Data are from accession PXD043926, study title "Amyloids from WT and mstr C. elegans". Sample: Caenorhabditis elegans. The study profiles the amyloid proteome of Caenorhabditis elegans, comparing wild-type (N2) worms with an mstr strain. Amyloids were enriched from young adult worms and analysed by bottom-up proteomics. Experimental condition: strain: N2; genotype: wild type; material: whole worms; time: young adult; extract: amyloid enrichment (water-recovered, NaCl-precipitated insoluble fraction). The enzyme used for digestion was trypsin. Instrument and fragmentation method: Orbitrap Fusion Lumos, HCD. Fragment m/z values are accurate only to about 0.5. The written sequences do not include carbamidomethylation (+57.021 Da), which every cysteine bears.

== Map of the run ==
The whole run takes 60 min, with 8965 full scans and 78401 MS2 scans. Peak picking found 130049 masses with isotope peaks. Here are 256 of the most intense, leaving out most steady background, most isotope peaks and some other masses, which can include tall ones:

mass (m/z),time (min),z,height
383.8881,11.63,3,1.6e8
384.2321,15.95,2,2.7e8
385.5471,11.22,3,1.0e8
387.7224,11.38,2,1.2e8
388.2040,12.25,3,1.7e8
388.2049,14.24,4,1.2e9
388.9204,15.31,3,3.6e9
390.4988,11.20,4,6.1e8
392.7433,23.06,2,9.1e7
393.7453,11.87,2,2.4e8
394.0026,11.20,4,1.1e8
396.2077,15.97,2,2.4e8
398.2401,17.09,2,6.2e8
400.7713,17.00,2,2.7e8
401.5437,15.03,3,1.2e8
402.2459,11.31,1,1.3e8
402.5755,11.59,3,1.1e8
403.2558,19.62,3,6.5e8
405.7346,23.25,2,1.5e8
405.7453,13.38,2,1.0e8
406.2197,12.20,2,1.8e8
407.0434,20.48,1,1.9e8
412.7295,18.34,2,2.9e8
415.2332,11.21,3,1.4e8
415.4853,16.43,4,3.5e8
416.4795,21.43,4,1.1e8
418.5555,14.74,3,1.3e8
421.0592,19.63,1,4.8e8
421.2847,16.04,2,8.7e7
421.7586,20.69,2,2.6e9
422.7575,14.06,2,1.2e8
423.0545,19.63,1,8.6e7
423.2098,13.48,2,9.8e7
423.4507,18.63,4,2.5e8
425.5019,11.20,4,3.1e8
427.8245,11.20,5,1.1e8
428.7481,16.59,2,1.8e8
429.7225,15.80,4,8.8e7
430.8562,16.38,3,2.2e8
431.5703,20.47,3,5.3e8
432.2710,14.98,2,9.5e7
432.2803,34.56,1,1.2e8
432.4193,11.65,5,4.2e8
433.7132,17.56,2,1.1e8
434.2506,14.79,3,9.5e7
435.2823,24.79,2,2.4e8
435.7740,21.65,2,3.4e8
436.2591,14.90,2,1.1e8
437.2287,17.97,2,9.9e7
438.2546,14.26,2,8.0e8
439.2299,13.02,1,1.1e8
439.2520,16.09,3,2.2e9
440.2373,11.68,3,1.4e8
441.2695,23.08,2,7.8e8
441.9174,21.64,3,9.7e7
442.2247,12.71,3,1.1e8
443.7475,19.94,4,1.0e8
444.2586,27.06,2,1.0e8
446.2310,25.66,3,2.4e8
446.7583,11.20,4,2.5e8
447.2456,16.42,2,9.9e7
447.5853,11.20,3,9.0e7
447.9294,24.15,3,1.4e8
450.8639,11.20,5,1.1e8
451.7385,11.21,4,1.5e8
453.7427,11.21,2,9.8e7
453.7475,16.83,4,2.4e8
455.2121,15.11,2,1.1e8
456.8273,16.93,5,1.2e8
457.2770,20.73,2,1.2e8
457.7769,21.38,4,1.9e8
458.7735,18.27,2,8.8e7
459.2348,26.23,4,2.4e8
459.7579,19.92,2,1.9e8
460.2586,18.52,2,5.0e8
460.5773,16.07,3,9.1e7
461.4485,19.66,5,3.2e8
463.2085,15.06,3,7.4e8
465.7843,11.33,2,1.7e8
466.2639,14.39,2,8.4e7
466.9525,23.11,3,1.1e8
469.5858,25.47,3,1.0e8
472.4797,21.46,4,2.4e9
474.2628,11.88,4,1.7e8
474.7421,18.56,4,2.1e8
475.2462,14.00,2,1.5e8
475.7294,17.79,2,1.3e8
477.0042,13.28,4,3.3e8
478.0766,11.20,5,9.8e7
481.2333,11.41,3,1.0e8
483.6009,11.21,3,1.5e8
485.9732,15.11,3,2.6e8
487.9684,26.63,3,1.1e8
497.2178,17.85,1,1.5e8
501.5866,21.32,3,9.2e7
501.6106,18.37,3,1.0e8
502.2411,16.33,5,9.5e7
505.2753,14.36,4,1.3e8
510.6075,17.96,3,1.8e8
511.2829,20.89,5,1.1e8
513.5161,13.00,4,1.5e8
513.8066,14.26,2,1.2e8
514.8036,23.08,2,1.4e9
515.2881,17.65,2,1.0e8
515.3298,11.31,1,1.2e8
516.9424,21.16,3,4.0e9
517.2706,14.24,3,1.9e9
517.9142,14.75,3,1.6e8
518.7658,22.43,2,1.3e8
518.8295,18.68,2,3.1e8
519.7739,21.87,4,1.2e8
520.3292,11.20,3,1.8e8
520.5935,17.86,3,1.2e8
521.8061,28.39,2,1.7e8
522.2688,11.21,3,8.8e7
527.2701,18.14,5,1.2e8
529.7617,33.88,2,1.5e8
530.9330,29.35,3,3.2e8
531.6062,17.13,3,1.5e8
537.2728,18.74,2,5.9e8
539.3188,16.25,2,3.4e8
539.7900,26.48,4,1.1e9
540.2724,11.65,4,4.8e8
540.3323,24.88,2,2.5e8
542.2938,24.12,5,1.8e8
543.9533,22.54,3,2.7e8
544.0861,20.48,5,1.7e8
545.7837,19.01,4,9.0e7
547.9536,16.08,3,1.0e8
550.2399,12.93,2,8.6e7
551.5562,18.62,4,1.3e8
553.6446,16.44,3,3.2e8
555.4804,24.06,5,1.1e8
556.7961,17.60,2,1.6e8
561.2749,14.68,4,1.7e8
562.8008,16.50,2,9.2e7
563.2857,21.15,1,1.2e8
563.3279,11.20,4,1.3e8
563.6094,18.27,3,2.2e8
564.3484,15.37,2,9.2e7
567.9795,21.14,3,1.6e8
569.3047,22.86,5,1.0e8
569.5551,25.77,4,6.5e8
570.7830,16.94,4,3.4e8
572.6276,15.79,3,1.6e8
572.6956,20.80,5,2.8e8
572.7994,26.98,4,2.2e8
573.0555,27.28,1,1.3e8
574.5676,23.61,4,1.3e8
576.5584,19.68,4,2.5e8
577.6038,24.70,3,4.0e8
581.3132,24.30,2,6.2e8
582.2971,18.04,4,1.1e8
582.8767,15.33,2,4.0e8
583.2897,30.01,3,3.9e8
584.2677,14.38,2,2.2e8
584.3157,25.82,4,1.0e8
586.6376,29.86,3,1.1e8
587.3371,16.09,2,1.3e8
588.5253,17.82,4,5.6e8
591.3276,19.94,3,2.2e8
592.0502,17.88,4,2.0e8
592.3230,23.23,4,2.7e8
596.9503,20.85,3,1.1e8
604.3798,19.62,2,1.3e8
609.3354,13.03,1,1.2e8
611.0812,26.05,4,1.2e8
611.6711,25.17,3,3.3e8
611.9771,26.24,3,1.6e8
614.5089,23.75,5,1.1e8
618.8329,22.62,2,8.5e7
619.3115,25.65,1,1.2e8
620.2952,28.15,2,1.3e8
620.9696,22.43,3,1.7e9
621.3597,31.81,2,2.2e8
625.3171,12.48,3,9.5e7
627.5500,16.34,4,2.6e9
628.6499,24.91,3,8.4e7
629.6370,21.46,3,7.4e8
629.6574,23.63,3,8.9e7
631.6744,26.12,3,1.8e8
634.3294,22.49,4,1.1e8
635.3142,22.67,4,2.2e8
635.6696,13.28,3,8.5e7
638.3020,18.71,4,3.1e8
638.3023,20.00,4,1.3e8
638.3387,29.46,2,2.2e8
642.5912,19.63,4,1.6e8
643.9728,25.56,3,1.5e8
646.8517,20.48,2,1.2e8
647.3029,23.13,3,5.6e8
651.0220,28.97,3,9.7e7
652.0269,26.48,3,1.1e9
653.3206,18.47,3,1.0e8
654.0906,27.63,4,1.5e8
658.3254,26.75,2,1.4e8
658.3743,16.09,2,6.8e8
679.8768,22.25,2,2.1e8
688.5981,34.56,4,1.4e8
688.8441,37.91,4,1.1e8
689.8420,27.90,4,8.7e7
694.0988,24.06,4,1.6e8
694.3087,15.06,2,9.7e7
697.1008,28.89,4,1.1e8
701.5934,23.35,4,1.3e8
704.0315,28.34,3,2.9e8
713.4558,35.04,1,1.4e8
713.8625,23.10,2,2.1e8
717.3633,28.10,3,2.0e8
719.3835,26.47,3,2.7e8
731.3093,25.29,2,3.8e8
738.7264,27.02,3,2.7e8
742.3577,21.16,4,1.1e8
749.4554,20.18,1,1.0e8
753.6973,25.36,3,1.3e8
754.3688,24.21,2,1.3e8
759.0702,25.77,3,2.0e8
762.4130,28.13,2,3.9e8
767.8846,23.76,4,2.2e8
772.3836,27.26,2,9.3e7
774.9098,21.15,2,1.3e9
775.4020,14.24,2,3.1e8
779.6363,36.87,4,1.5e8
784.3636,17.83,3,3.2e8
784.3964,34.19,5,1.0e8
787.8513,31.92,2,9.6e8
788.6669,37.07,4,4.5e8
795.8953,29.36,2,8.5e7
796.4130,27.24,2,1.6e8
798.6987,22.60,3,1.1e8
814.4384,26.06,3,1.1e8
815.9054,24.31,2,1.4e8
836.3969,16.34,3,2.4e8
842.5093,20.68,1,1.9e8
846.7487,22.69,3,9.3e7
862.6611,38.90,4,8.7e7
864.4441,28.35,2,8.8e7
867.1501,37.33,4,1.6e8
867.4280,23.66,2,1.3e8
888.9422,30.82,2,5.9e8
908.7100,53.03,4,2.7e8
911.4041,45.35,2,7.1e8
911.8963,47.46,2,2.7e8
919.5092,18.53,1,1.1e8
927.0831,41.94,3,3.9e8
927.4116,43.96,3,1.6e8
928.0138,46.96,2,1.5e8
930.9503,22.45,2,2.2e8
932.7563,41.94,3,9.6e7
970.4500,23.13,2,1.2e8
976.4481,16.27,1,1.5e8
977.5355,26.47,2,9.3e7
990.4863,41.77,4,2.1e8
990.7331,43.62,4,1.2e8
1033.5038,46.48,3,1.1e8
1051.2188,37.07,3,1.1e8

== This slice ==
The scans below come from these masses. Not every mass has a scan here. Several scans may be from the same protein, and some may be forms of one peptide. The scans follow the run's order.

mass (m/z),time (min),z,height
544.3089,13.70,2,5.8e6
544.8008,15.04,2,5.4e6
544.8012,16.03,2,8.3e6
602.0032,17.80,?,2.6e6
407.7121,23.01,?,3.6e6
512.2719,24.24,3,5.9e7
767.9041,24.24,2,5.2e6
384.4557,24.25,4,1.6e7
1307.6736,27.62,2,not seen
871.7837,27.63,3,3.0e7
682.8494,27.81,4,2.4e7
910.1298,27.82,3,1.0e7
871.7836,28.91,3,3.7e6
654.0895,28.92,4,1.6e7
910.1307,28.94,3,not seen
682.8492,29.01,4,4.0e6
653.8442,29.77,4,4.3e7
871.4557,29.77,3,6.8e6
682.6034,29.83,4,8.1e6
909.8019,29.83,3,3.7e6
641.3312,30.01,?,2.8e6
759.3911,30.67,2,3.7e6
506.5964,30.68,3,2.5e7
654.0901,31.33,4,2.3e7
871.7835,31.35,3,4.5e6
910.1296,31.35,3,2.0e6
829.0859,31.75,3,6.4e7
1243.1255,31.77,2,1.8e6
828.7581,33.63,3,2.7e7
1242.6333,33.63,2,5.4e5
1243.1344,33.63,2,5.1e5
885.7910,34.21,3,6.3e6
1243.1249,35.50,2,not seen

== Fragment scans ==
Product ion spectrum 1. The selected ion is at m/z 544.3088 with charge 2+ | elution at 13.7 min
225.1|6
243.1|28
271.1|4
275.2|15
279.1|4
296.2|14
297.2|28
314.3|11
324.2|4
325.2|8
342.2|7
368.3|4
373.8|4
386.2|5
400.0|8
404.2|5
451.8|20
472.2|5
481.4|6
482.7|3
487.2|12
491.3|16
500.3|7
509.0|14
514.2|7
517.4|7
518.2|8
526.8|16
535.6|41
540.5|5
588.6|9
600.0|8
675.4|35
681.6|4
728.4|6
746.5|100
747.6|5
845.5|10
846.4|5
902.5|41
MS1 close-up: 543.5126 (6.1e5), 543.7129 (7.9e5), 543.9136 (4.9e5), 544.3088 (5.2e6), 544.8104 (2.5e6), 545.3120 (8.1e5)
Candidates:
- ANGVASALEKK - very high, 99%
Source protein: Myosin-4 (unc-54, P02566)
Matched peaks: b3-H2O = 225.1, b3 = 243.1, y2 = 275.2, a4 = 314.3, b4-H2O = 324.2, b4-NH3 = 325.2, b4 = 342.2, y7 2+ = 373.8, y3-H2O = 386.2, y3 = 404.2, y9 2+ = 451.8, y10 2+ = 509.0, y4 = 517.4, precursor-H2O 2+ = 535.6, y5 = 588.6, y6 = 675.4, y7-H2O = 728.4, y7 = 746.5, y7 isotope = 747.6, y8 = 845.5, y8 isotope = 846.4, y9 = 902.5

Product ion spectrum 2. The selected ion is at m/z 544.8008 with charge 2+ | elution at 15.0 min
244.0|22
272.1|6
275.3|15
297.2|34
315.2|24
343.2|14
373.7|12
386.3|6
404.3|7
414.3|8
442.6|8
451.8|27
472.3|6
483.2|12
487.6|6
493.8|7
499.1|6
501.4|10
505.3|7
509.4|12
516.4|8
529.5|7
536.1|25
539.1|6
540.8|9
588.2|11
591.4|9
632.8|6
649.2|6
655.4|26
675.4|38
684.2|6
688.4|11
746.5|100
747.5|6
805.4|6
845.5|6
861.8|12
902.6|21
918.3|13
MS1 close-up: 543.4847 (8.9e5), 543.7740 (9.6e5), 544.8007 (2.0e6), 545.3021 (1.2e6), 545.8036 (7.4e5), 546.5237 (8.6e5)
Relative to scan 1, the neutral mass is about 0.98 Da heavier. Recurring here: that scan's y3, y6, y7, y7 2+, y8, y9, y9 2+ and y10 2+.
Candidates:
- AN(deam)GVASALEKK - very high, 99%
Source protein: Myosin-4 (unc-54, P02566)
Matched peaks: b3 = 244.0, y2 = 275.3, a4 = 315.2, b4 = 343.2, y7 2+ = 373.7, y3 = 404.3, b5 = 414.3, y9 2+ = 451.8, b6-H2O = 483.2, b6 = 501.4, y10 2+ = 509.4, precursor-H2O 2+ = 536.1, y6 = 675.4, y7 = 746.5, y7 isotope = 747.5, y8 = 845.5, y9 = 902.6

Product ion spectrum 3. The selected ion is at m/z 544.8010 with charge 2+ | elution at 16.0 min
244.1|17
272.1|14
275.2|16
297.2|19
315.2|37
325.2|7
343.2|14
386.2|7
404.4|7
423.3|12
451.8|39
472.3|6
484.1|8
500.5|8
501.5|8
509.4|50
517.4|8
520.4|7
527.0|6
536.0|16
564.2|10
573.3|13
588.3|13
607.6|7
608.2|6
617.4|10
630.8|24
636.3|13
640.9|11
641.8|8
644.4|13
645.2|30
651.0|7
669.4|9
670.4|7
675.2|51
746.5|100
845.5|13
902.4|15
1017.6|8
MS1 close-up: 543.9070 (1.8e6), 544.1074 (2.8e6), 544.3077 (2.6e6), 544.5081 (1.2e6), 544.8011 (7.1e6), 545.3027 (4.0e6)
The same precursor as scan 2. Shared peaks include that scan's b4, y2, y3, y7, y8, y9, y9 2+ and y10 2+.
Candidates:
- AN(deam)GVASALEKK - very high, 99%
Source protein: Myosin-4 (unc-54, P02566)
Matched peaks: b3 = 244.1, y2 = 275.2, a4 = 315.2, b4-H2O = 325.2, b4 = 343.2, y3 = 404.4, y8 2+ = 423.3, y9 2+ = 451.8, b6-NH3 = 484.1, y10 2+ = 509.4, y4 = 517.4, precursor-H2O 2+ = 536.0, y5 = 588.3, y7 = 746.5, y8 = 845.5, y9 = 902.4, y10 = 1017.6

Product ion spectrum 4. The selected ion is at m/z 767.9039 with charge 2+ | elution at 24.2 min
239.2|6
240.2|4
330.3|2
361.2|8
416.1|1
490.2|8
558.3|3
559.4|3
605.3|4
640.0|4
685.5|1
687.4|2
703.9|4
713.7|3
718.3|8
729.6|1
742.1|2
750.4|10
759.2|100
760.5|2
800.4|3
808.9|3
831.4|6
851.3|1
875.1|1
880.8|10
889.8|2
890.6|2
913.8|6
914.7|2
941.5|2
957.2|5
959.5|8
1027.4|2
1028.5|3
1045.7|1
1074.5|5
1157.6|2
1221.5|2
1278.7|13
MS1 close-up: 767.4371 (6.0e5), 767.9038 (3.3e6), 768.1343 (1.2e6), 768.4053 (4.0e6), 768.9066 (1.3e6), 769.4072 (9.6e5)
Candidates:
- QKGFDKIIDEWR - very high, 99%
Source protein: Myosin-4 (unc-54, P02566)
Matched peaks: b2-H2O = 239.2, y2 = 361.2, y3 = 490.2, b5-H2O = 558.3, y4 = 605.3, y10 2+ = 640.0, b6-NH3 = 687.4, y11 2+ = 703.9, y5 = 718.3, precursor-H2O 2+ = 759.2, b7-NH3 = 800.4, y6 = 831.4, y7-H2O = 941.5, y7 = 959.5, b9-NH3 = 1028.5, y8 = 1074.5, b10-NH3 = 1157.6, y10 = 1278.7

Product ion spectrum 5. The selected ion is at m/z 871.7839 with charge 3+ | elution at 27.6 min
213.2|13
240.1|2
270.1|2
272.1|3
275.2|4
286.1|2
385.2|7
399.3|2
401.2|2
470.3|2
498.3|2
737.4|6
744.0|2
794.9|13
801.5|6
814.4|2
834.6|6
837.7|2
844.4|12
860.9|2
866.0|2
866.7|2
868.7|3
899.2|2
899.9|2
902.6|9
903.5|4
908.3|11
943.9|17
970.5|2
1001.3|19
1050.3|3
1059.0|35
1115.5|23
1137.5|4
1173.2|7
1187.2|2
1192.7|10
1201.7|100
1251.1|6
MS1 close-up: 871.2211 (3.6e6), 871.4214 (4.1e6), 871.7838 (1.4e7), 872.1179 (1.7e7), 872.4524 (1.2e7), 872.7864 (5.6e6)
Candidates:
- LVGDLDDAQVDVERAN(deam)GVASALEKK - moderate, 70%
Source protein: Myosin-4 (unc-54, P02566), if the peptide is right
Matched peaks: b2 = 213.2, b3 = 270.1, y2 = 275.2, b4 = 385.2, b5 = 498.3, y16 2+ = 844.4, y9 = 902.6, y9 isotope = 903.5, y17 2+ = 908.3, y18 2+ = 943.9, y19 2+ = 1001.3, y20 2+ = 1059.0, y21 2+ = 1115.5

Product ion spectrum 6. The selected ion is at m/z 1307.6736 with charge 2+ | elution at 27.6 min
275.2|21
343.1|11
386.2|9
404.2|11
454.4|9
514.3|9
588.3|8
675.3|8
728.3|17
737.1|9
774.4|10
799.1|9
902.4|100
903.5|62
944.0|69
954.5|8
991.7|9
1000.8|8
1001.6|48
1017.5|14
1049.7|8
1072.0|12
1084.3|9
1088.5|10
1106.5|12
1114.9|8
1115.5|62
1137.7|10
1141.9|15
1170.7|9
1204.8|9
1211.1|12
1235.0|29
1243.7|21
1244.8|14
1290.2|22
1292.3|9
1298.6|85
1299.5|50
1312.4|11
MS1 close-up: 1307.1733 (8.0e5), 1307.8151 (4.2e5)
Candidates:
- LVGDLDDAQVDVERAN(deam)GVASALEKK as its M+1 isotope - high, 90%
Source protein: Myosin-4 (unc-54, P02566)
Matched peaks: y2 = 275.2, y3-H2O = 386.2, y3 = 404.2, y5 = 588.3, y6 = 675.3, b7 = 728.3, y14 2+ = 737.1, b15 2+ = 799.1, y9 = 902.4, y9 isotope = 903.5, y18 2+ = 944.0, y10 = 1017.5, y11 = 1088.5, y21 2+ = 1115.5, precursor-H2O 2+ = 1298.6

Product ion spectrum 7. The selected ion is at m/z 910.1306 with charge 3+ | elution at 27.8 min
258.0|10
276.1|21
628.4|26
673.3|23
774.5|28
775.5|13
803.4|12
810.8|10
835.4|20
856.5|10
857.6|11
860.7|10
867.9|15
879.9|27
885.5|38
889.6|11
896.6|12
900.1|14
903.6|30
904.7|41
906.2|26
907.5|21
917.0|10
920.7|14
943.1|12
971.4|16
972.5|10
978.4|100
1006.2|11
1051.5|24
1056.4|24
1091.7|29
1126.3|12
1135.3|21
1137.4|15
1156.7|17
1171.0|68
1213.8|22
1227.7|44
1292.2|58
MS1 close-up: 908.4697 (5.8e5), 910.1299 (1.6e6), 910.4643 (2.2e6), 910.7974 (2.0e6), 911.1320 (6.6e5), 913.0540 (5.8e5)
Candidates:
- SRLVGDLDDAQVDVERAN(deam)GVASALEK - high, 90%
Source protein: Myosin-4 (unc-54, P02566)
Matched peaks: y2 = 276.1, b6 = 628.4, y13 2+ = 673.3, y8 = 774.5, y8 isotope = 775.5, b8 = 856.5, y17 2+ = 879.9, y9 = 889.6, b17 2+ = 920.7, b9 = 971.4, b9 isotope = 972.5, b18 2+ = 978.4, y20 2+ = 1051.5, b20 2+ = 1056.4, b21 2+ = 1091.7, b22-H2O 2+ = 1126.3, b22 2+ = 1135.3, y22 2+ = 1137.4, b23 2+ = 1171.0

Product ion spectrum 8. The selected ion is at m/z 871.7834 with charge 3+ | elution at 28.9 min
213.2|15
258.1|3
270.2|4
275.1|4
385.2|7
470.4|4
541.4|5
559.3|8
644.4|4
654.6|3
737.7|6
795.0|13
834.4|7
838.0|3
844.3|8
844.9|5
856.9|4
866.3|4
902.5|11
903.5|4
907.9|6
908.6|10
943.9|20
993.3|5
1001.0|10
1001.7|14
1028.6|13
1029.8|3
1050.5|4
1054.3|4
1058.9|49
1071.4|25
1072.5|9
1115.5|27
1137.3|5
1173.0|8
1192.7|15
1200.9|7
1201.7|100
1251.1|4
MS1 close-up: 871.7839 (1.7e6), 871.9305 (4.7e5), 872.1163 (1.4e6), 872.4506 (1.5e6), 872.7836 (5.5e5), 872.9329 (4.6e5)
Candidates:
- LVGDLDDAQVDVERAN(deam)GVASALEKK - high, 85%
Source protein: Myosin-4 (unc-54, P02566)
Matched peaks: b2 = 213.2, y2-NH3 = 258.1, b3 = 270.2, y2 = 275.1, b4 = 385.2, a5 = 470.4, y16 2+ = 844.3, y9 = 902.5, y9 isotope = 903.5, y17 2+ = 907.9, y18 2+ = 943.9, y19 2+ = 1001.0, y20 2+ = 1058.9, y11-NH3 = 1071.4, y11-NH3 isotope = 1072.5, y21 2+ = 1115.5, y22 2+ = 1173.0

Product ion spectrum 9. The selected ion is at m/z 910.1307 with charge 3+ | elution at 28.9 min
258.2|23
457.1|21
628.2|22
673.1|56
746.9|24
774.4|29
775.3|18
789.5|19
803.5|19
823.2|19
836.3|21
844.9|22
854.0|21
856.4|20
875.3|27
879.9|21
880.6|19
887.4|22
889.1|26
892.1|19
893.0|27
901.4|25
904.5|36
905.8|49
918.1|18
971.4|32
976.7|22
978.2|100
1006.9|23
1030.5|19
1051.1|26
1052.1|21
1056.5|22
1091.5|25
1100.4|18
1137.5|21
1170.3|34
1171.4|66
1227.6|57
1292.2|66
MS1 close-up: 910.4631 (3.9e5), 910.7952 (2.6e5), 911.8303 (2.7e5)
The same precursor as scan 7. Shared peaks include that scan's b18 2+, b20 2+, b21 2+, y8, y13 2+, y17 2+, y20 2+ and y22 2+.
Candidates:
- SRLVGDLDDAQVDVERAN(deam)GVASALEK - high, 85%
Source protein: Myosin-4 (unc-54, P02566)
Matched peaks: b6 = 628.2, y13 2+ = 673.1, y8 = 774.4, y8 isotope = 775.3, b8 = 856.4, y17 2+ = 879.9, b9 = 971.4, b18 2+ = 978.2, b19 2+ = 1006.9, y20 2+ = 1051.1, b20 2+ = 1056.5, b21 2+ = 1091.5, y22 2+ = 1137.5, b23 2+ or b11 = 1170.3, b24 2+ = 1227.6

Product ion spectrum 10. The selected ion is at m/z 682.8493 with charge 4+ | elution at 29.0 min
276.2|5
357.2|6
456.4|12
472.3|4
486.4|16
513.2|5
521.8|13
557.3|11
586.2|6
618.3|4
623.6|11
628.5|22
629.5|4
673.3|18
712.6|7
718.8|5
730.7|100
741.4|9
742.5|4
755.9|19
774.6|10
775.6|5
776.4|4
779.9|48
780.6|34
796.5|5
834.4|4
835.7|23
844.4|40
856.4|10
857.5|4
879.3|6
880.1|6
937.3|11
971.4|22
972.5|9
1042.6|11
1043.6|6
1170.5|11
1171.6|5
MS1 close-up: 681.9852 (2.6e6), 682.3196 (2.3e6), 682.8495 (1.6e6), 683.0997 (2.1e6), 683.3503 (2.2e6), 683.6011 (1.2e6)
The same neutral mass as scan 7, at another charge. The peaks in common include scan 7's b6, b8, b9, y2, y8 and y13 2+.
Candidates:
- SRLVGDLDDAQVDVERAN(deam)GVASALEK - high, 90%
Source protein: Myosin-4 (unc-54, P02566)
Matched peaks: y2 = 276.2, b3 = 357.2, b4 = 456.4, b9 2+ = 486.4, b5 = 513.2, b10 2+ = 521.8, y6 = 618.3, y12 2+ = 623.6, b6 = 628.5, b6 isotope = 629.5, y13 2+ = 673.3, y14 2+ = 730.7, b7 = 741.4, y8 = 774.6, y8 isotope = 775.6, y15 2+ = 779.9, y16 2+ = 844.4, b8 = 856.4, b8 isotope = 857.5, y17 2+ = 879.3, y18 2+ = 937.3, b9 = 971.4, b9 isotope = 972.5, b10 = 1042.6, b10 isotope = 1043.6, b11 or b23 2+ = 1170.5

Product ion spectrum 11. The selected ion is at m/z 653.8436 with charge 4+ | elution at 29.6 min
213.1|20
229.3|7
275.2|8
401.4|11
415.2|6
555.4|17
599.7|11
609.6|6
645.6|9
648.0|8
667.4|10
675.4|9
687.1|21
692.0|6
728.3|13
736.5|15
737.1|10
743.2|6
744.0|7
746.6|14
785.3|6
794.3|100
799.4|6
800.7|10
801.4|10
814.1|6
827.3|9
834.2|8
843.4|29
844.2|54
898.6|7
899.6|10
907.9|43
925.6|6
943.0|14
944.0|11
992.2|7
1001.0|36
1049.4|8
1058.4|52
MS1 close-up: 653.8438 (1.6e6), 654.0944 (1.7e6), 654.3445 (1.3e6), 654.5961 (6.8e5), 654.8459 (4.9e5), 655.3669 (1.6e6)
Relative to scan 8, the neutral mass is about 0.98 Da lighter. The peaks in common include scan 8's b2, y2, y17 2+ and y19 2+.
Candidates:
- LVGDLDDAQVDVERANGVASALEKK - very high, 99%
Source protein: Myosin-4 (unc-54, P02566)
Matched peaks: b2 = 213.1, y2 = 275.2, y19 3+ = 667.4, y6 = 675.4, y13 2+ = 687.1, b7 = 728.3, y14 2+ = 736.5, y7 = 746.6, y15 2+ = 794.3, b8 = 799.4, y16 2+ = 843.4, y17-H2O 2+ = 898.6, y17 2+ = 907.9, y18 2+ = 943.0, y19 2+ = 1001.0, y20 2+ = 1058.4

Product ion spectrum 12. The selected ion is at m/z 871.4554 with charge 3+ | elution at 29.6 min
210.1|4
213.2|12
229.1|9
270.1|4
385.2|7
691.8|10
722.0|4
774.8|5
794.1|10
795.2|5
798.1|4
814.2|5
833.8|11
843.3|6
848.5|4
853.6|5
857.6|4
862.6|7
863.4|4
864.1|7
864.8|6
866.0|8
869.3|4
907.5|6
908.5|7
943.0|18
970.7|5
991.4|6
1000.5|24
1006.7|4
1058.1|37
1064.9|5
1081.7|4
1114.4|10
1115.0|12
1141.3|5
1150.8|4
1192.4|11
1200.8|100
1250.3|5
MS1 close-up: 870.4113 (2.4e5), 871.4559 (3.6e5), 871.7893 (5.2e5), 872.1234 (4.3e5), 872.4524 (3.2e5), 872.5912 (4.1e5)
Same neutral mass as scan 11, in a different charge state and at about the same time. Recurring here: that scan's b2, y15 2+, y16 2+, y17 2+, y18 2+, y19 2+ and y20 2+.
Candidates:
- LVGDLDDAQVDVERANGVASALEKK - high, 90%
Source protein: Myosin-4 (unc-54, P02566)
Matched peaks: b2 = 213.2, b3 = 270.1, b4 = 385.2, y15 2+ = 794.1, y24 3+ = 833.8, y16 2+ = 843.3, y17 2+ = 907.5, y18 2+ = 943.0, y19 2+ = 1000.5, y20 2+ = 1058.1, y21 2+ = 1115.0, y23-NH3 2+ = 1192.4, y23 2+ = 1200.8, y24 2+ = 1250.3

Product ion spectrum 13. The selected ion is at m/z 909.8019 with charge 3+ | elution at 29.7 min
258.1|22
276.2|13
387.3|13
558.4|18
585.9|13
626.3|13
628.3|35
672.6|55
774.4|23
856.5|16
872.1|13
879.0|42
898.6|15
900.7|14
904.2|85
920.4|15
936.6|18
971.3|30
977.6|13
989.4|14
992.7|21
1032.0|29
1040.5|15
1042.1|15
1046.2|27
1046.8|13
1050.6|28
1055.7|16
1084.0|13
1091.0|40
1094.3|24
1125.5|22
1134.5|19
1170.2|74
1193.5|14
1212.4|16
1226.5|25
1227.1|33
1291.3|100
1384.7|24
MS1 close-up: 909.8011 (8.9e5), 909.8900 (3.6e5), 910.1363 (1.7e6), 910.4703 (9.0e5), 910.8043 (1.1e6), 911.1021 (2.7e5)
Against scan 10, the neutral mass is about 0.98 Da lighter. Shared peaks include scan 10's b6, b8, b9, y2, y8 and y17 2+.
Candidates:
- SRLVGDLDDAQVDVERANGVASALEK - very high, 99%
Source protein: Myosin-4 (unc-54, P02566)
Matched peaks: y2-H2O = 258.1, y2 = 276.2, y11 2+ = 558.4, b11 2+ = 585.9, b6 = 628.3, y13 2+ = 672.6, y8 = 774.4, b8 = 856.5, y17 2+ = 879.0, precursor-H2O 3+ = 904.2, b17 2+ = 920.4, y18 2+ = 936.6, b9 = 971.3, b18 2+ = 977.6, b20-H2O 2+ = 1046.8, y20 2+ = 1050.6, b20 2+ = 1055.7, b21 2+ = 1091.0, b22-H2O 2+ = 1125.5, b22 2+ = 1134.5, b23 2+ = 1170.2, b24 2+ or y12-H2O = 1226.5, b25 2+ = 1291.3, b13 = 1384.7

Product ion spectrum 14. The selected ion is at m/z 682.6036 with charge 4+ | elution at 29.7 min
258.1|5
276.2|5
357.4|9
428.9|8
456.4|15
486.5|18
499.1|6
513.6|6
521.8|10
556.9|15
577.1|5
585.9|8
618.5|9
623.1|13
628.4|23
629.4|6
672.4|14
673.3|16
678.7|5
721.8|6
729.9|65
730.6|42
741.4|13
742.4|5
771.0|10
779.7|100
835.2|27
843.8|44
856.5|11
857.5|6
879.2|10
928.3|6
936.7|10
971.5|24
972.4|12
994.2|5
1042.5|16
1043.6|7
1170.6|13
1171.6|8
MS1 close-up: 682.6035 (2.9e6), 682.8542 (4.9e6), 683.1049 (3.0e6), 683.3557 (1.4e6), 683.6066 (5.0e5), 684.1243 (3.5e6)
Same neutral mass as scan 13, in a different charge state and at about the same time. Shared peaks include scan 13's b6, b8, b9, b11 2+, y2, y13 2+, y17 2+ and y18 2+.
Candidates:
- SRLVGDLDDAQVDVERANGVASALEK - very high, 99%
Source protein: Myosin-4 (unc-54, P02566)
Matched peaks: y2-H2O = 258.1, y2 = 276.2, b3 = 357.4, b8 2+ = 428.9, b4 = 456.4, b9 2+ = 486.5, b10 2+ = 521.8, b11 2+ = 585.9, y6 = 618.5, y12 2+ = 623.1, b6 = 628.4, b6 isotope = 629.4, y13 2+ = 672.4, y14 2+ = 729.9, b7 = 741.4, y15 2+ = 779.7, y16 2+ = 843.8, b8 = 856.5, b8 isotope = 857.5, y17 2+ = 879.2, y18 2+ = 936.7, b9 = 971.5, b9 isotope = 972.4, y19 2+ = 994.2, b10 = 1042.5, b10 isotope = 1043.6, b11 = 1170.6, b11 isotope = 1171.6

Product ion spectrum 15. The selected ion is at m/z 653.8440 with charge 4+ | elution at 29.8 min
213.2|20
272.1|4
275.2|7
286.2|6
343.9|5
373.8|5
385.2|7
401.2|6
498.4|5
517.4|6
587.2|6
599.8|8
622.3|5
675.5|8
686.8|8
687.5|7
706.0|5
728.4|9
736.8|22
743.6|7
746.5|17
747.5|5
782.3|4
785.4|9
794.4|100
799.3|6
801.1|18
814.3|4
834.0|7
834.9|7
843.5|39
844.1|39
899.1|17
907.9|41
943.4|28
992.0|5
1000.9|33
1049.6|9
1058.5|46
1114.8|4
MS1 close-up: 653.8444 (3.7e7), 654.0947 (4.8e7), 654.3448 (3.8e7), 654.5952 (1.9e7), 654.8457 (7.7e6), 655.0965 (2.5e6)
The same precursor as scan 11 and at about the same time. Recurring here: scan 11's y13 2+, y14 2+, y15 2+, y16 2+, y17 2+, y18 2+, y19 2+ and y20 2+.
Candidates:
- LVGDLDDAQVDVERANGVASALEKK - very high, 99%
Source protein: Myosin-4 (unc-54, P02566)
Matched peaks: b2 = 213.2, y2 = 275.2, y7 2+ = 373.8, b4 = 385.2, b5 = 498.4, y4 = 517.4, y12 2+ = 622.3, y6 = 675.5, y13 2+ = 686.8, b7 = 728.4, y14 2+ = 736.8, y7 = 746.5, y7 isotope = 747.5, y15-NH3 2+ or y15-H2O 2+ = 785.4, y15 2+ = 794.4, y23 3+ = 801.1, y16 2+ = 843.5, y17 2+ = 907.9, y18 2+ = 943.4, y19 2+ = 1000.9, y20 2+ = 1058.5, y21 2+ = 1114.8

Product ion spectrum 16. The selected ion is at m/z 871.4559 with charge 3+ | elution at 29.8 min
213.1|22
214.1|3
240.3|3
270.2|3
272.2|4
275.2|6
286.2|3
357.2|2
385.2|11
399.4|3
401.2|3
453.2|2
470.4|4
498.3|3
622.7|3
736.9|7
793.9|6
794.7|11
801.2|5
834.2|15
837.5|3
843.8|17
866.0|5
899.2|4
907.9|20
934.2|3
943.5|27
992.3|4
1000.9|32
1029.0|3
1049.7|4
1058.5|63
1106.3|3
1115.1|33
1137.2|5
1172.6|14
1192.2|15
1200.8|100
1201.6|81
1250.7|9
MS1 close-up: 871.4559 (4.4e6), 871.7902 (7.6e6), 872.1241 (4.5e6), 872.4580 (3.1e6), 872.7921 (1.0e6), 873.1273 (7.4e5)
Same neutral mass as scan 11, in a different charge state and at about the same time. The peaks in common include scan 11's b2, y2, y15 2+, y16 2+, y17 2+, y18 2+, y19 2+ and y20 2+.
Candidates:
- LVGDLDDAQVDVERANGVASALEKK - very high, 99%
Source protein: Myosin-4 (unc-54, P02566)
Matched peaks: b2 = 213.1, b3 = 270.2, y2 = 275.2, a4 = 357.2, b4 = 385.2, a5 = 470.4, b5 = 498.3, y12 2+ = 622.7, y15 2+ = 793.9, y24 3+ = 834.2, y16 2+ = 843.8, y17 2+ = 907.9, y18 2+ = 943.5, y19 2+ = 1000.9, y20 2+ = 1058.5, y21 2+ = 1115.1, y23 2+ = 1200.8

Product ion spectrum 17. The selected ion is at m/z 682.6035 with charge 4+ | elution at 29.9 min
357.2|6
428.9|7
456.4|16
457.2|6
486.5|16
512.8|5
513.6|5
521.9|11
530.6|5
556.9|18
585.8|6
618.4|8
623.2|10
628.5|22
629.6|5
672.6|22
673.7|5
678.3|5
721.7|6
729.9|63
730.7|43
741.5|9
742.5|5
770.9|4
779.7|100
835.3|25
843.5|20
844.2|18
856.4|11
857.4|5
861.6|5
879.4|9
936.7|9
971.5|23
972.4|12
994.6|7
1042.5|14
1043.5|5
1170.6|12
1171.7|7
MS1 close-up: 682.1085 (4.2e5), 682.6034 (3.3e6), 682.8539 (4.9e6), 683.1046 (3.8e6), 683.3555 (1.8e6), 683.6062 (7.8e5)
Same precursor as scan 14 and at about the same time. Recurring here: scan 14's y6, y12 2+, y13 2+, y14 2+, y15 2+, y16 2+, y17 2+ and y18 2+.
Candidates:
- SRLVGDLDDAQVDVERANGVASALEK - very high, 99%
Source protein: Myosin-4 (unc-54, P02566)
Matched peaks: b3 = 357.2, b8 2+ = 428.9, b4 = 456.4, b4 isotope = 457.2, b9 2+ = 486.5, b10 2+ = 521.9, b11 2+ = 585.8, y6 = 618.4, y12 2+ = 623.2, b6 = 628.5, b6 isotope = 629.6, y13 2+ = 672.6, y14 2+ = 729.9, b7 = 741.5, y15 2+ = 779.7, y16 2+ = 843.5, b8 = 856.4, b8 isotope = 857.4, y17 2+ = 879.4, y18 2+ = 936.7, b9 = 971.5, b9 isotope = 972.4, b10 = 1042.5, b10 isotope = 1043.5, b11 = 1170.6, b11 isotope = 1171.7

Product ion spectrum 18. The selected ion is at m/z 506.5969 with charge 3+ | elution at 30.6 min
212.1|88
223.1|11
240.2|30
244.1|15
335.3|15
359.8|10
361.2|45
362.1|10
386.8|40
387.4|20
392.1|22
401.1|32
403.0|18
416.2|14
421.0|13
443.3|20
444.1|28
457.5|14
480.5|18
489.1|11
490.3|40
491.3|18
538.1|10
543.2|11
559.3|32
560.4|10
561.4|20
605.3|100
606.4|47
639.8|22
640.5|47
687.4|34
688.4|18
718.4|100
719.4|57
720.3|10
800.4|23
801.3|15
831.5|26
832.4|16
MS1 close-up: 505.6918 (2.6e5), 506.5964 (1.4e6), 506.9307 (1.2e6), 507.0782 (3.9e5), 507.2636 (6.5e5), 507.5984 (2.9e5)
Compared with scan 4, this peptide measures about 17.02 Da lighter. Shared peaks include that scan's y2, y3, y4, y5, y6 and y10 2+.
Candidates:
- (pyro)-QKGFDKIIDEWR - very high, 99%
Source protein: Myosin-4 (unc-54, P02566)
Matched peaks: a2 = 212.1, b2 = 240.2, b6-H2O 2+ = 335.3, y5 2+ = 359.8, y2 = 361.2, y2 isotope = 362.1, b10 3+ = 386.8, b7 2+ = 401.1, y6 2+ or a4 = 416.2, b4 = 444.1, b8 2+ = 457.5, y7 2+ = 480.5, y3 = 490.3, y3 isotope = 491.3, y8 2+ = 538.1, b5 = 559.3, b5 isotope = 560.4, y4 = 605.3, y4 isotope = 606.4, y10 2+ = 639.8, b6 = 687.4, b6 isotope = 688.4, y5 = 718.4, y5 isotope = 719.4, b7 = 800.4, b7 isotope = 801.3, y6 = 831.5, y6 isotope = 832.4

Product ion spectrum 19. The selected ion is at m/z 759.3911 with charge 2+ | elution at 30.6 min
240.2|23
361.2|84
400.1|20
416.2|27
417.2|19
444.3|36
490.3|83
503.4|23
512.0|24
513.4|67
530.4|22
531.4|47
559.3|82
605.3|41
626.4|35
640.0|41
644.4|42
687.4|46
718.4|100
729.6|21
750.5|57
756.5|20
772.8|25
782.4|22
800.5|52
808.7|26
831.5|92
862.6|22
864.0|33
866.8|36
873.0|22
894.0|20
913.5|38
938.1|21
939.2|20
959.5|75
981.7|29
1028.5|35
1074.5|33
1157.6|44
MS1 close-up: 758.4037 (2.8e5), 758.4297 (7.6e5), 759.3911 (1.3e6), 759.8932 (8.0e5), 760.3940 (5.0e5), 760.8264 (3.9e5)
Same neutral mass as scan 18, in a different charge state and at about the same time. Recurring here: that scan's b6, b7, y2, y3, y4, y5, y6 and y10 2+.
Candidates:
- (pyro)-QKGFDKIIDEWR - very high, 99%
Source protein: Myosin-4 (unc-54, P02566)
Matched peaks: b2 = 240.2, y2 = 361.2, a4 or y6 2+ = 416.2, b4 = 444.3, y3 = 490.3, b5 = 559.3, y4 = 605.3, y10 2+ = 640.0, b6 = 687.4, y5 = 718.4, precursor-H2O 2+ = 750.5, b7-H2O = 782.4, b7 = 800.5, y6 = 831.5, b8 = 913.5, y7 = 959.5, b9 = 1028.5, y8 = 1074.5, b10 = 1157.6

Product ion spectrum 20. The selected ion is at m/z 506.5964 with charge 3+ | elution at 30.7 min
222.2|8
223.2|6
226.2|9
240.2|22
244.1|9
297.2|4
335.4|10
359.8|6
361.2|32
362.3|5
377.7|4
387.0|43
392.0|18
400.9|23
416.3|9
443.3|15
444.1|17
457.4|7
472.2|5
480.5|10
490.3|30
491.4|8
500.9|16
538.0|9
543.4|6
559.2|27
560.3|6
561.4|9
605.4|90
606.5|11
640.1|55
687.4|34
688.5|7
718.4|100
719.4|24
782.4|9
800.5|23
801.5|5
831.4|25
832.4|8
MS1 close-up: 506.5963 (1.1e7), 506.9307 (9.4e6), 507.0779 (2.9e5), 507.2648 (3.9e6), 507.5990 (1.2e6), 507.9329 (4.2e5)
The same neutral mass as scan 19, in a different charge state and at about the same time. Shared peaks include scan 19's b6, b7, y2, y3, y4, y5, y6 and y10 2+.
Candidates:
- (pyro)-QKGFDKIIDEWR - very high, 99%
Source protein: Myosin-4 (unc-54, P02566)
Matched peaks: b2-H2O = 222.2, b2 = 240.2, b3 = 297.2, b6-H2O 2+ = 335.4, y5 2+ = 359.8, y2 = 361.2, y2 isotope = 362.3, b10 3+ = 387.0, b7-H2O 2+ = 392.0, b7 2+ = 400.9, y6 2+ or a4 = 416.3, b4 = 444.1, b8 2+ = 457.4, y3-H2O = 472.2, y7 2+ = 480.5, y3 = 490.3, y3 isotope = 491.4, precursor-H2O 3+ = 500.9, y8 2+ = 538.0, b5 = 559.2, b5 isotope = 560.3, y4 = 605.4, y4 isotope = 606.5, y10 2+ = 640.1, b6 = 687.4, b6 isotope = 688.5, y5 = 718.4, y5 isotope = 719.4, b7-H2O = 782.4, b7 = 800.5, b7 isotope = 801.5, y6 = 831.4, y6 isotope = 832.4

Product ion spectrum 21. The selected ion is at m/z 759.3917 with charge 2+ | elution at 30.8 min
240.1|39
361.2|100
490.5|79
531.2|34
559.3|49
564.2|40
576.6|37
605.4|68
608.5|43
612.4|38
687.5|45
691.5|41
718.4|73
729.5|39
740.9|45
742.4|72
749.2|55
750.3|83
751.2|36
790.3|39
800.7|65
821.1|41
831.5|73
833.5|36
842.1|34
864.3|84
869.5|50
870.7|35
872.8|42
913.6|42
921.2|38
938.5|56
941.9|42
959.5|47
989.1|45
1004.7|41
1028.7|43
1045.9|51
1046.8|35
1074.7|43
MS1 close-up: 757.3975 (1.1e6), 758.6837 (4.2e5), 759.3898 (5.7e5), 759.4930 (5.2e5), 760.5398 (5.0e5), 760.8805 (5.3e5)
Same neutral mass as scan 18, in a different charge state and at about the same time. The peaks in common include scan 18's b2, b5, b6, y2, y3, y4, y5 and y6.
Candidates:
- (pyro)-QKGFDKIIDEWR - very high, 99%
Source protein: Myosin-4 (unc-54, P02566)
Matched peaks: b2 = 240.1, y2 = 361.2, y3 = 490.5, b5 = 559.3, y4 = 605.4, b6 = 687.5, y5 = 718.4, precursor-H2O 2+ = 750.3, y6 = 831.5, b8 = 913.6, y7 = 959.5, b9 = 1028.7, y8 = 1074.7

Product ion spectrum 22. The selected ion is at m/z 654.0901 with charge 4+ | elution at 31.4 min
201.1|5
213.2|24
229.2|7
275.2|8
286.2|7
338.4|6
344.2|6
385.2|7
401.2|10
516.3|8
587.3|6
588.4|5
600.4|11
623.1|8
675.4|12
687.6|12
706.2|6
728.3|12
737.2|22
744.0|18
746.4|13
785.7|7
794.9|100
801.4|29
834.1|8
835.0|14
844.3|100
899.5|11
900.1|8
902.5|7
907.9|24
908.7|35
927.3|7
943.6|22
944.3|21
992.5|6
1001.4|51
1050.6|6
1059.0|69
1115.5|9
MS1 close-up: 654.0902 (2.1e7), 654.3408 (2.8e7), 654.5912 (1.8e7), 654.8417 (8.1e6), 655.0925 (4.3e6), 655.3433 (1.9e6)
Same neutral mass as scan 8, in a different charge state, but 2 min later. The peaks in common include that scan's y2, y9, y16 2+, y17 2+, y18 2+, y19 2+, y20 2+ and y21 2+.
Candidates:
- LVGDLDDAQVDVERAN(deam)GVASALEKK - high, 95%
Source protein: Myosin-4 (unc-54, P02566)
Matched peaks: b2 = 213.2, y2 = 275.2, y6 2+ = 338.4, b4 = 385.2, y12 2+ = 623.1, y6 = 675.4, y13 2+ = 687.6, y20 3+ = 706.2, b7 = 728.3, y14 2+ = 737.2, y21 3+ = 744.0, y7 = 746.4, y15 2+ = 794.9, y23 3+ = 801.4, y24 3+ = 834.1, y16-H2O 2+ = 835.0, y16 2+ = 844.3, y9 = 902.5, y17 2+ = 907.9, b9 = 927.3, y18 2+ = 943.6, y19 2+ = 1001.4, y20 2+ = 1059.0, y21 2+ = 1115.5

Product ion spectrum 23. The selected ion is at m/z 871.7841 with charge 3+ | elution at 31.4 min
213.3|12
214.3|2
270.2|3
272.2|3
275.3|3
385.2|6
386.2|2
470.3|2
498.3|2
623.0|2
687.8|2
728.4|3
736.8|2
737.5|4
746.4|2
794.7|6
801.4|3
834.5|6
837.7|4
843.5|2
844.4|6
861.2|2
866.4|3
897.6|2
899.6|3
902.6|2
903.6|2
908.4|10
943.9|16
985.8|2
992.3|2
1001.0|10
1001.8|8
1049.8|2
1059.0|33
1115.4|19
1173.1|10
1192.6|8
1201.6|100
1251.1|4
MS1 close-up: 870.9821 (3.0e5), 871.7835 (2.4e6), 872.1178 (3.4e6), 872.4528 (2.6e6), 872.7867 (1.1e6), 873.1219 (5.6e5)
The same neutral mass as scan 22, at another charge and at about the same time. Recurring here: scan 22's b4, y2, y15 2+, y18 2+, y19 2+, y20 2+, y21 2+ and y23 3+.
Candidates:
- LVGDLDDAQVDVERAN(deam)GVASALEKK - high, 90%
Source protein: Myosin-4 (unc-54, P02566)
Matched peaks: b2 = 213.3, b3 = 270.2, y2 = 275.3, b4 = 385.2, b4 isotope = 386.2, a5 = 470.3, b5 = 498.3, y15 2+ = 794.7, y23 3+ = 801.4, y17 2+ = 908.4, y18 2+ = 943.9, y19 2+ = 1001.0, y20 2+ = 1059.0, y21 2+ = 1115.4

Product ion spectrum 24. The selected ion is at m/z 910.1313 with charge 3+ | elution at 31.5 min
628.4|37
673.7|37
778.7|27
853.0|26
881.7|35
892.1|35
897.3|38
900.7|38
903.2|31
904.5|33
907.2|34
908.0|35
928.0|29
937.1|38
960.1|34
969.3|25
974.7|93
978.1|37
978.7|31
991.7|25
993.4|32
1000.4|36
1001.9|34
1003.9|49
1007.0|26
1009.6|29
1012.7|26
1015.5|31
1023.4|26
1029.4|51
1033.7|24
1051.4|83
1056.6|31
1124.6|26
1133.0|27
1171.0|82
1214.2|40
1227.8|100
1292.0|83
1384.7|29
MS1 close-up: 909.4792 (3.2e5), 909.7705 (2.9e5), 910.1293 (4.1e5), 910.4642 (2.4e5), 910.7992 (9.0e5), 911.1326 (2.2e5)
The same precursor as scan 9, but 3 min later. Shared peaks include that scan's b6, b18 2+ and y20 2+.
Candidates:
- SRLVGDLDDAQVDVERAN(deam)GVASALEK - low, 50%
Source protein: Myosin-4 (unc-54, P02566), if the peptide is right
Matched peaks: b6 = 628.4, precursor-H2O 3+ = 904.5, y18-H2O 2+ = 928.0, y18 2+ = 937.1, b18-H2O 2+ = 969.3, b18 2+ = 978.1, y20 2+ = 1051.4, b23 2+ = 1171.0, b25 2+ = 1292.0, b13 = 1384.7

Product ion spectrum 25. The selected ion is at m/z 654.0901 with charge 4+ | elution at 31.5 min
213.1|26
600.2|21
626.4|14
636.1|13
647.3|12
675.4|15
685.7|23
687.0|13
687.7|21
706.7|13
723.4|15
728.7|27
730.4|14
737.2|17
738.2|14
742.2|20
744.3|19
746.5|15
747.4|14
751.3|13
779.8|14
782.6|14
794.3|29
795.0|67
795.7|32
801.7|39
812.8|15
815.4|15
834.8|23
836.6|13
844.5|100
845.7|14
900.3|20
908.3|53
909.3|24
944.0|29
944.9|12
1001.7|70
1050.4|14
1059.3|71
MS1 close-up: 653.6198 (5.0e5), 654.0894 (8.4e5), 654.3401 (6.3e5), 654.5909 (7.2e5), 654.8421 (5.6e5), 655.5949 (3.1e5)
The same precursor as scan 22 and at about the same time. The peaks in common include scan 22's b2, y6, y7, y13 2+, y14 2+, y17 2+ and y18 2+.
Candidates:
- LVGDLDDAQVDVERAN(deam)GVASALEKK - moderate, 65%
Source protein: Myosin-4 (unc-54, P02566), if the peptide is right
Matched peaks: b2 = 213.1, y6 = 675.4, b13 2+ = 685.7, y13 2+ = 687.7, y14 2+ = 737.2, y7 = 746.5, y15 2+ = 794.3, y17 2+ = 908.3, y18 2+ = 944.0

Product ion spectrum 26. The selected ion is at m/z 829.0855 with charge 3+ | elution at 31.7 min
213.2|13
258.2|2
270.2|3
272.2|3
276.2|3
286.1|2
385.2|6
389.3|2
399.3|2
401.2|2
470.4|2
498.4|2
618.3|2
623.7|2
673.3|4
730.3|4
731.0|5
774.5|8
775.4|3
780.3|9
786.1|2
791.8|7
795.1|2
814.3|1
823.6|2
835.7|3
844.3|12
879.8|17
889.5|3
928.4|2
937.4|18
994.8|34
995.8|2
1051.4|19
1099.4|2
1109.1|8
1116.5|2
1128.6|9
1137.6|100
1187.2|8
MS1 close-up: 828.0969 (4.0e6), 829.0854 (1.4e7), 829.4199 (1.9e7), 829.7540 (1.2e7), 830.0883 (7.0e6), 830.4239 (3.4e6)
Against scan 8, this peptide measures about 128.09 Da lighter. Shared peaks include that scan's b2, b3 and b4. Moved by the same mass, divided by the ion's charge: scan 8's y9 to 774.5 (y8 here), y16 2+ to 780.3 (y15 2+ here), y17 2+ to 844.3 (y16 2+ here), y18 2+ to 879.8 (y17 2+ here), y19 2+ to 937.4 (y18 2+ here).
Candidates:
- LVGDLDDAQVDVERAN(deam)GVASALEK - high, 95%
Source protein: Myosin-4 (unc-54, P02566)
Matched peaks: b2 = 213.2, b3 = 270.2, y2 = 276.2, b4 = 385.2, y3 = 389.3, a5 = 470.4, b5 = 498.4, y6 = 618.3, y14 2+ = 730.3, y8 = 774.5, y8 isotope = 775.4, y15 2+ = 780.3, y16 2+ = 844.3, y17 2+ = 879.8, y9 = 889.5, y18 2+ = 937.4, y19 2+ = 994.8, y20 2+ = 1051.4

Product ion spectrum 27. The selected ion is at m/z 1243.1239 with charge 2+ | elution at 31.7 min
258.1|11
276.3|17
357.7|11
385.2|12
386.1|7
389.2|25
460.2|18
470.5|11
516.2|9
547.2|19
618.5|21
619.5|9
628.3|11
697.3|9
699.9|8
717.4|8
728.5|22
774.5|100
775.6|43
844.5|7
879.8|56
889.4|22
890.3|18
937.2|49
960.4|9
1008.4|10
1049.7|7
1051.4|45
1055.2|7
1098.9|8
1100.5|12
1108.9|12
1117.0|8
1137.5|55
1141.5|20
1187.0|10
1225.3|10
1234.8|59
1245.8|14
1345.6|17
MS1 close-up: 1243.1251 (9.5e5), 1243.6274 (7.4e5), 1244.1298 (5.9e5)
Same neutral mass as scan 26, in a different charge state and at about the same time. Shared peaks include scan 26's y2, y3, y6, y8, y9, y17 2+, y18 2+ and y20 2+.
Candidates:
- LVGDLDDAQVDVERAN(deam)GVASALEK - high, 95%
Source protein: Myosin-4 (unc-54, P02566)
Matched peaks: y2-H2O = 258.1, y2 = 276.3, b4 = 385.2, y3 = 389.2, y4 = 460.2, a5 = 470.5, y5 = 547.2, y6 = 618.5, y6 isotope = 619.5, y7 = 717.4, b7 = 728.5, y8 = 774.5, y8 isotope = 775.6, y17 2+ = 879.8, y9 = 889.4, y18 2+ = 937.2, y10 = 960.4, b10-H2O = 1008.4, y20 2+ = 1051.4, y21 2+ = 1108.9, y22 2+ = 1137.5, b11 = 1141.5, y23 2+ = 1187.0, y12 = 1245.8

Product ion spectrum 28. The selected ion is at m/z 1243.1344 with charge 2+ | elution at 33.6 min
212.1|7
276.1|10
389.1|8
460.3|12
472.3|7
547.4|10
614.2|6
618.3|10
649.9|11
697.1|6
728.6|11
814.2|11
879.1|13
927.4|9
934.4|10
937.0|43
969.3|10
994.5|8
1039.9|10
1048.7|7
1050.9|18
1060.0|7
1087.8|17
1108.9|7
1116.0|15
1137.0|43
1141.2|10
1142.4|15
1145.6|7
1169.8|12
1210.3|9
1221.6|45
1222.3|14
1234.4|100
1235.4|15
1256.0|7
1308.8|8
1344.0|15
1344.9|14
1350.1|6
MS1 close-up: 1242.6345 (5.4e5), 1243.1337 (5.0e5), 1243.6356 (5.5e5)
Candidates:
- LVGDLDDAQVDVERANGVASALEK as its M+1 isotope - high, 90%
- LVGDLDDAQVDVERAN(deam)GVASALEK - very low, 5%
A deamidated peptide is hard to tell from a heavier isotope of the unmodified one.
Source protein: Myosin-4 (unc-54, P02566)
Matched peaks (best match): y2 = 276.1, y4 = 460.3, y5 = 547.4, y6 = 618.3, b7 = 728.6, y17 2+ = 879.1, b9 = 927.4, y18 2+ = 937.0, b21 2+ = 1048.7, y20 2+ = 1050.9, y22 2+ = 1137.0, b23 2+ = 1169.8, y13 = 1344.0, y13 isotope = 1344.9

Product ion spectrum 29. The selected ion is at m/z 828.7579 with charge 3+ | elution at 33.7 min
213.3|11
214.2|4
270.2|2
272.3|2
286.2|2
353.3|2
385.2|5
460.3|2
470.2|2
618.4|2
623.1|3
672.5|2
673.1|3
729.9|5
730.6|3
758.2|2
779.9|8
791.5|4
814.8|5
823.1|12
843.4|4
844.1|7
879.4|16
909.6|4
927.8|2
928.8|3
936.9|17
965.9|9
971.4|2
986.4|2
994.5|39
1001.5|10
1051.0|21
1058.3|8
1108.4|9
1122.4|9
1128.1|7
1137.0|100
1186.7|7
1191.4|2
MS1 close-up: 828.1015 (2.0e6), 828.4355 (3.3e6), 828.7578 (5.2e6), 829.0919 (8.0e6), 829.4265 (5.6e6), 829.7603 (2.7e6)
Compared with scan 27, this peptide measures about 0.98 Da lighter. Shared peaks include that scan's b4, y4, y6, y17 2+, y18 2+, y20 2+ and y22 2+.
Candidates:
- LVGDLDDAQVDVERANGVASALEK - very high, 99%
Source protein: Myosin-4 (unc-54, P02566)
Matched peaks: b2 = 213.3, b3 = 270.2, b4 = 385.2, y4 = 460.3, y6 = 618.4, y12 2+ = 623.1, y13 2+ = 672.5, y14 2+ = 729.9, precursor-H2O 3+ = 823.1, y16 2+ = 843.4, y17 2+ = 879.4, b9-H2O = 909.6, y18 2+ = 936.9, y19 2+ = 994.5, y20 2+ = 1051.0, y21 2+ = 1108.4, y22 2+ = 1137.0

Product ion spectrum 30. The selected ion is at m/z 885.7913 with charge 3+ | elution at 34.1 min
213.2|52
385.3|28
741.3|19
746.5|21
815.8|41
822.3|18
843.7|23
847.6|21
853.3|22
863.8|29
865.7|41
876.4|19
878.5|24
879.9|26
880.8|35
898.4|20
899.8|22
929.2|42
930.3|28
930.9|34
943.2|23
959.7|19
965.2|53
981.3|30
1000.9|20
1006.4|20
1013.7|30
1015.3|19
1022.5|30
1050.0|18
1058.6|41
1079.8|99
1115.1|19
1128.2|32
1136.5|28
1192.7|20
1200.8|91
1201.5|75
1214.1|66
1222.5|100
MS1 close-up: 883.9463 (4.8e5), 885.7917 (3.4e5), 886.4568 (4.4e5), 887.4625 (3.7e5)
Candidates: no peptide assigned

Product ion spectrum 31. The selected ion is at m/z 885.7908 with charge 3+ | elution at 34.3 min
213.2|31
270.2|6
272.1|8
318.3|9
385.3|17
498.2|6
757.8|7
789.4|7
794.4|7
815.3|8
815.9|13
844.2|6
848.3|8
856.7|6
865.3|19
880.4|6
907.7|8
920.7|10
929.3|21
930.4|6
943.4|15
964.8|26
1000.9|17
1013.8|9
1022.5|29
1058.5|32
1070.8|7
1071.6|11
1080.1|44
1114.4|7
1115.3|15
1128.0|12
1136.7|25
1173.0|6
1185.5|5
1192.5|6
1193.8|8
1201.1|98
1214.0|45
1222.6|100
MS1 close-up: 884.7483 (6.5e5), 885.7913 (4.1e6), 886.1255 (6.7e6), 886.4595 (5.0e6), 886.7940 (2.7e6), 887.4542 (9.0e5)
Compared with scan 15, this peptide measures about 43.00 Da heavier. Recurring here: that scan's b2, b4 and b5. Shifted by that mass, divided by the ion's charge: scan 15's y2 to 318.3, y7 to 789.4, y15 2+ to 815.9, y16 2+ to 865.3, y17 2+ to 929.3.
Candidates:
- LVGDLDDAQVDVERANGVASALEK(carb)K - moderate, 75%
- LVGDLDDAQVDVERANGVASALEKK(carb) - very low, 5%
Too few site-determining ions to place the modification firmly.
Source protein: Myosin-4 (unc-54, P02566)
Matched peaks (best match): b2 = 213.2, b3 = 270.2, y2 = 318.3, b4 = 385.3, b5 = 498.2, y7 = 789.4, y15 2+ = 815.9, y24 3+ = 848.3, y16 2+ = 865.3, y17 2+ = 929.3, y18 2+ = 964.8, y19 2+ = 1022.5, y20-H2O 2+ = 1070.8, y22 2+ = 1193.8

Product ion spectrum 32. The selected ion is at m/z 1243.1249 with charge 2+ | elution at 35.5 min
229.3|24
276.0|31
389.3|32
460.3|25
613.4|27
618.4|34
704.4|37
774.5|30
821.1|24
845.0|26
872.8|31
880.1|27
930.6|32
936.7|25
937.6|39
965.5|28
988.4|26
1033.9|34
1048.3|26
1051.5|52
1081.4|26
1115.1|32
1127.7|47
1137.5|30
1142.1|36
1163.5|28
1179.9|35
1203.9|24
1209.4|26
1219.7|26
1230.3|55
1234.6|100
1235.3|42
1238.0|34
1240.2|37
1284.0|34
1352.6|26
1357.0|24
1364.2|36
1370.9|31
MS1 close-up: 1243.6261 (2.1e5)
The same neutral mass as scan 26, at another charge, but 4 min later. Shared peaks include that scan's y2, y3, y6, y8 and y20 2+.
Candidates:
- LVGDLDDAQVDVERAN(deam)GVASALEK - moderate, 75%
- LVGDLDDAQ(deam)VDVERANGVASALEK - very low, 15%
Too few site-determining ions to place the modification firmly.
Source protein: Myosin-4 (unc-54, P02566)
Matched peaks (best match): y2 = 276.0, y3 = 389.3, y4 = 460.3, b6 = 613.4, y6 = 618.4, y8 = 774.5, y20 2+ = 1051.5, y22 2+ = 1137.5, b13-NH3 = 1352.6

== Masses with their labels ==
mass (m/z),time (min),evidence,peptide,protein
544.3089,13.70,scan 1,ANGVASALEKK,unc-54
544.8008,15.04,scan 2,AN(deam)GVASALEKK,unc-54
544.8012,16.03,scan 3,AN(deam)GVASALEKK,unc-54
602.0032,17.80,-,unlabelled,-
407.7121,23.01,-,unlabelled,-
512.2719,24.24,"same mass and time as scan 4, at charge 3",QKGFDKIIDEWR,unc-54
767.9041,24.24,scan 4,QKGFDKIIDEWR,unc-54
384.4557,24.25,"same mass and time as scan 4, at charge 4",QKGFDKIIDEWR,unc-54
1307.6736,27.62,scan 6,LVGDLDDAQVDVERAN(deam)GVASALEKK as its M+1 isotope,unc-54
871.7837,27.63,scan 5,LVGDLDDAQVDVERAN(deam)GVASALEKK (uncertain),"unc-54, if the peptide is right"
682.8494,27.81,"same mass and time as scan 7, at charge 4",SRLVGDLDDAQVDVERAN(deam)GVASALEK,unc-54
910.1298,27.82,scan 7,SRLVGDLDDAQVDVERAN(deam)GVASALEK,unc-54
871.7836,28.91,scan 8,LVGDLDDAQVDVERAN(deam)GVASALEKK,unc-54
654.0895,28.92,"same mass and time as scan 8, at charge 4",LVGDLDDAQVDVERAN(deam)GVASALEKK,unc-54
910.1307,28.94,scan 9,SRLVGDLDDAQVDVERAN(deam)GVASALEK,unc-54
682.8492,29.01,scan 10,SRLVGDLDDAQVDVERAN(deam)GVASALEK,unc-54
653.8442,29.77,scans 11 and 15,LVGDLDDAQVDVERANGVASALEKK,unc-54
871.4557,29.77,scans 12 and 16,LVGDLDDAQVDVERANGVASALEKK,unc-54
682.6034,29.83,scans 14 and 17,SRLVGDLDDAQVDVERANGVASALEK,unc-54
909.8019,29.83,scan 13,SRLVGDLDDAQVDVERANGVASALEK,unc-54
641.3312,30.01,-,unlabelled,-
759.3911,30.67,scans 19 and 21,(pyro)-QKGFDKIIDEWR,unc-54
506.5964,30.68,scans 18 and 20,(pyro)-QKGFDKIIDEWR,unc-54
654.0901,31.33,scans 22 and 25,LVGDLDDAQVDVERAN(deam)GVASALEKK,unc-54
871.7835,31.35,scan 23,LVGDLDDAQVDVERAN(deam)GVASALEKK,unc-54
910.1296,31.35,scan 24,SRLVGDLDDAQVDVERAN(deam)GVASALEK (uncertain),"unc-54, if the peptide is right"
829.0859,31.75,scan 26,LVGDLDDAQVDVERAN(deam)GVASALEK,unc-54
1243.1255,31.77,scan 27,LVGDLDDAQVDVERAN(deam)GVASALEK,unc-54
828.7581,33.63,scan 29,LVGDLDDAQVDVERANGVASALEK,unc-54
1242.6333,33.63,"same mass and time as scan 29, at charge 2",LVGDLDDAQVDVERANGVASALEK,unc-54
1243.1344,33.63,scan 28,LVGDLDDAQVDVERANGVASALEK as its M+1 isotope,unc-54
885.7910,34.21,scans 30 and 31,LVGDLDDAQVDVERANGVASALEK(carb)K (site uncertain),unc-54
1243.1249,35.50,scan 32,LVGDLDDAQVDVERAN(deam)GVASALEK (site uncertain),unc-54

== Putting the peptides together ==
- Scans 1, 2, 3, 4, 6, 7, 8, 9, 10, 11, 12, 13, 14, 15, 16, 17, 18, 19, 20, 21, 22, 23, 26, 27, 28, 29, 31 and 32: 5 peptides of Myosin-4 (unc-54, P02566). These scans cover residues 1428-1466 of its 1963 residues. Scans 5, 24 and 25 may belong here too.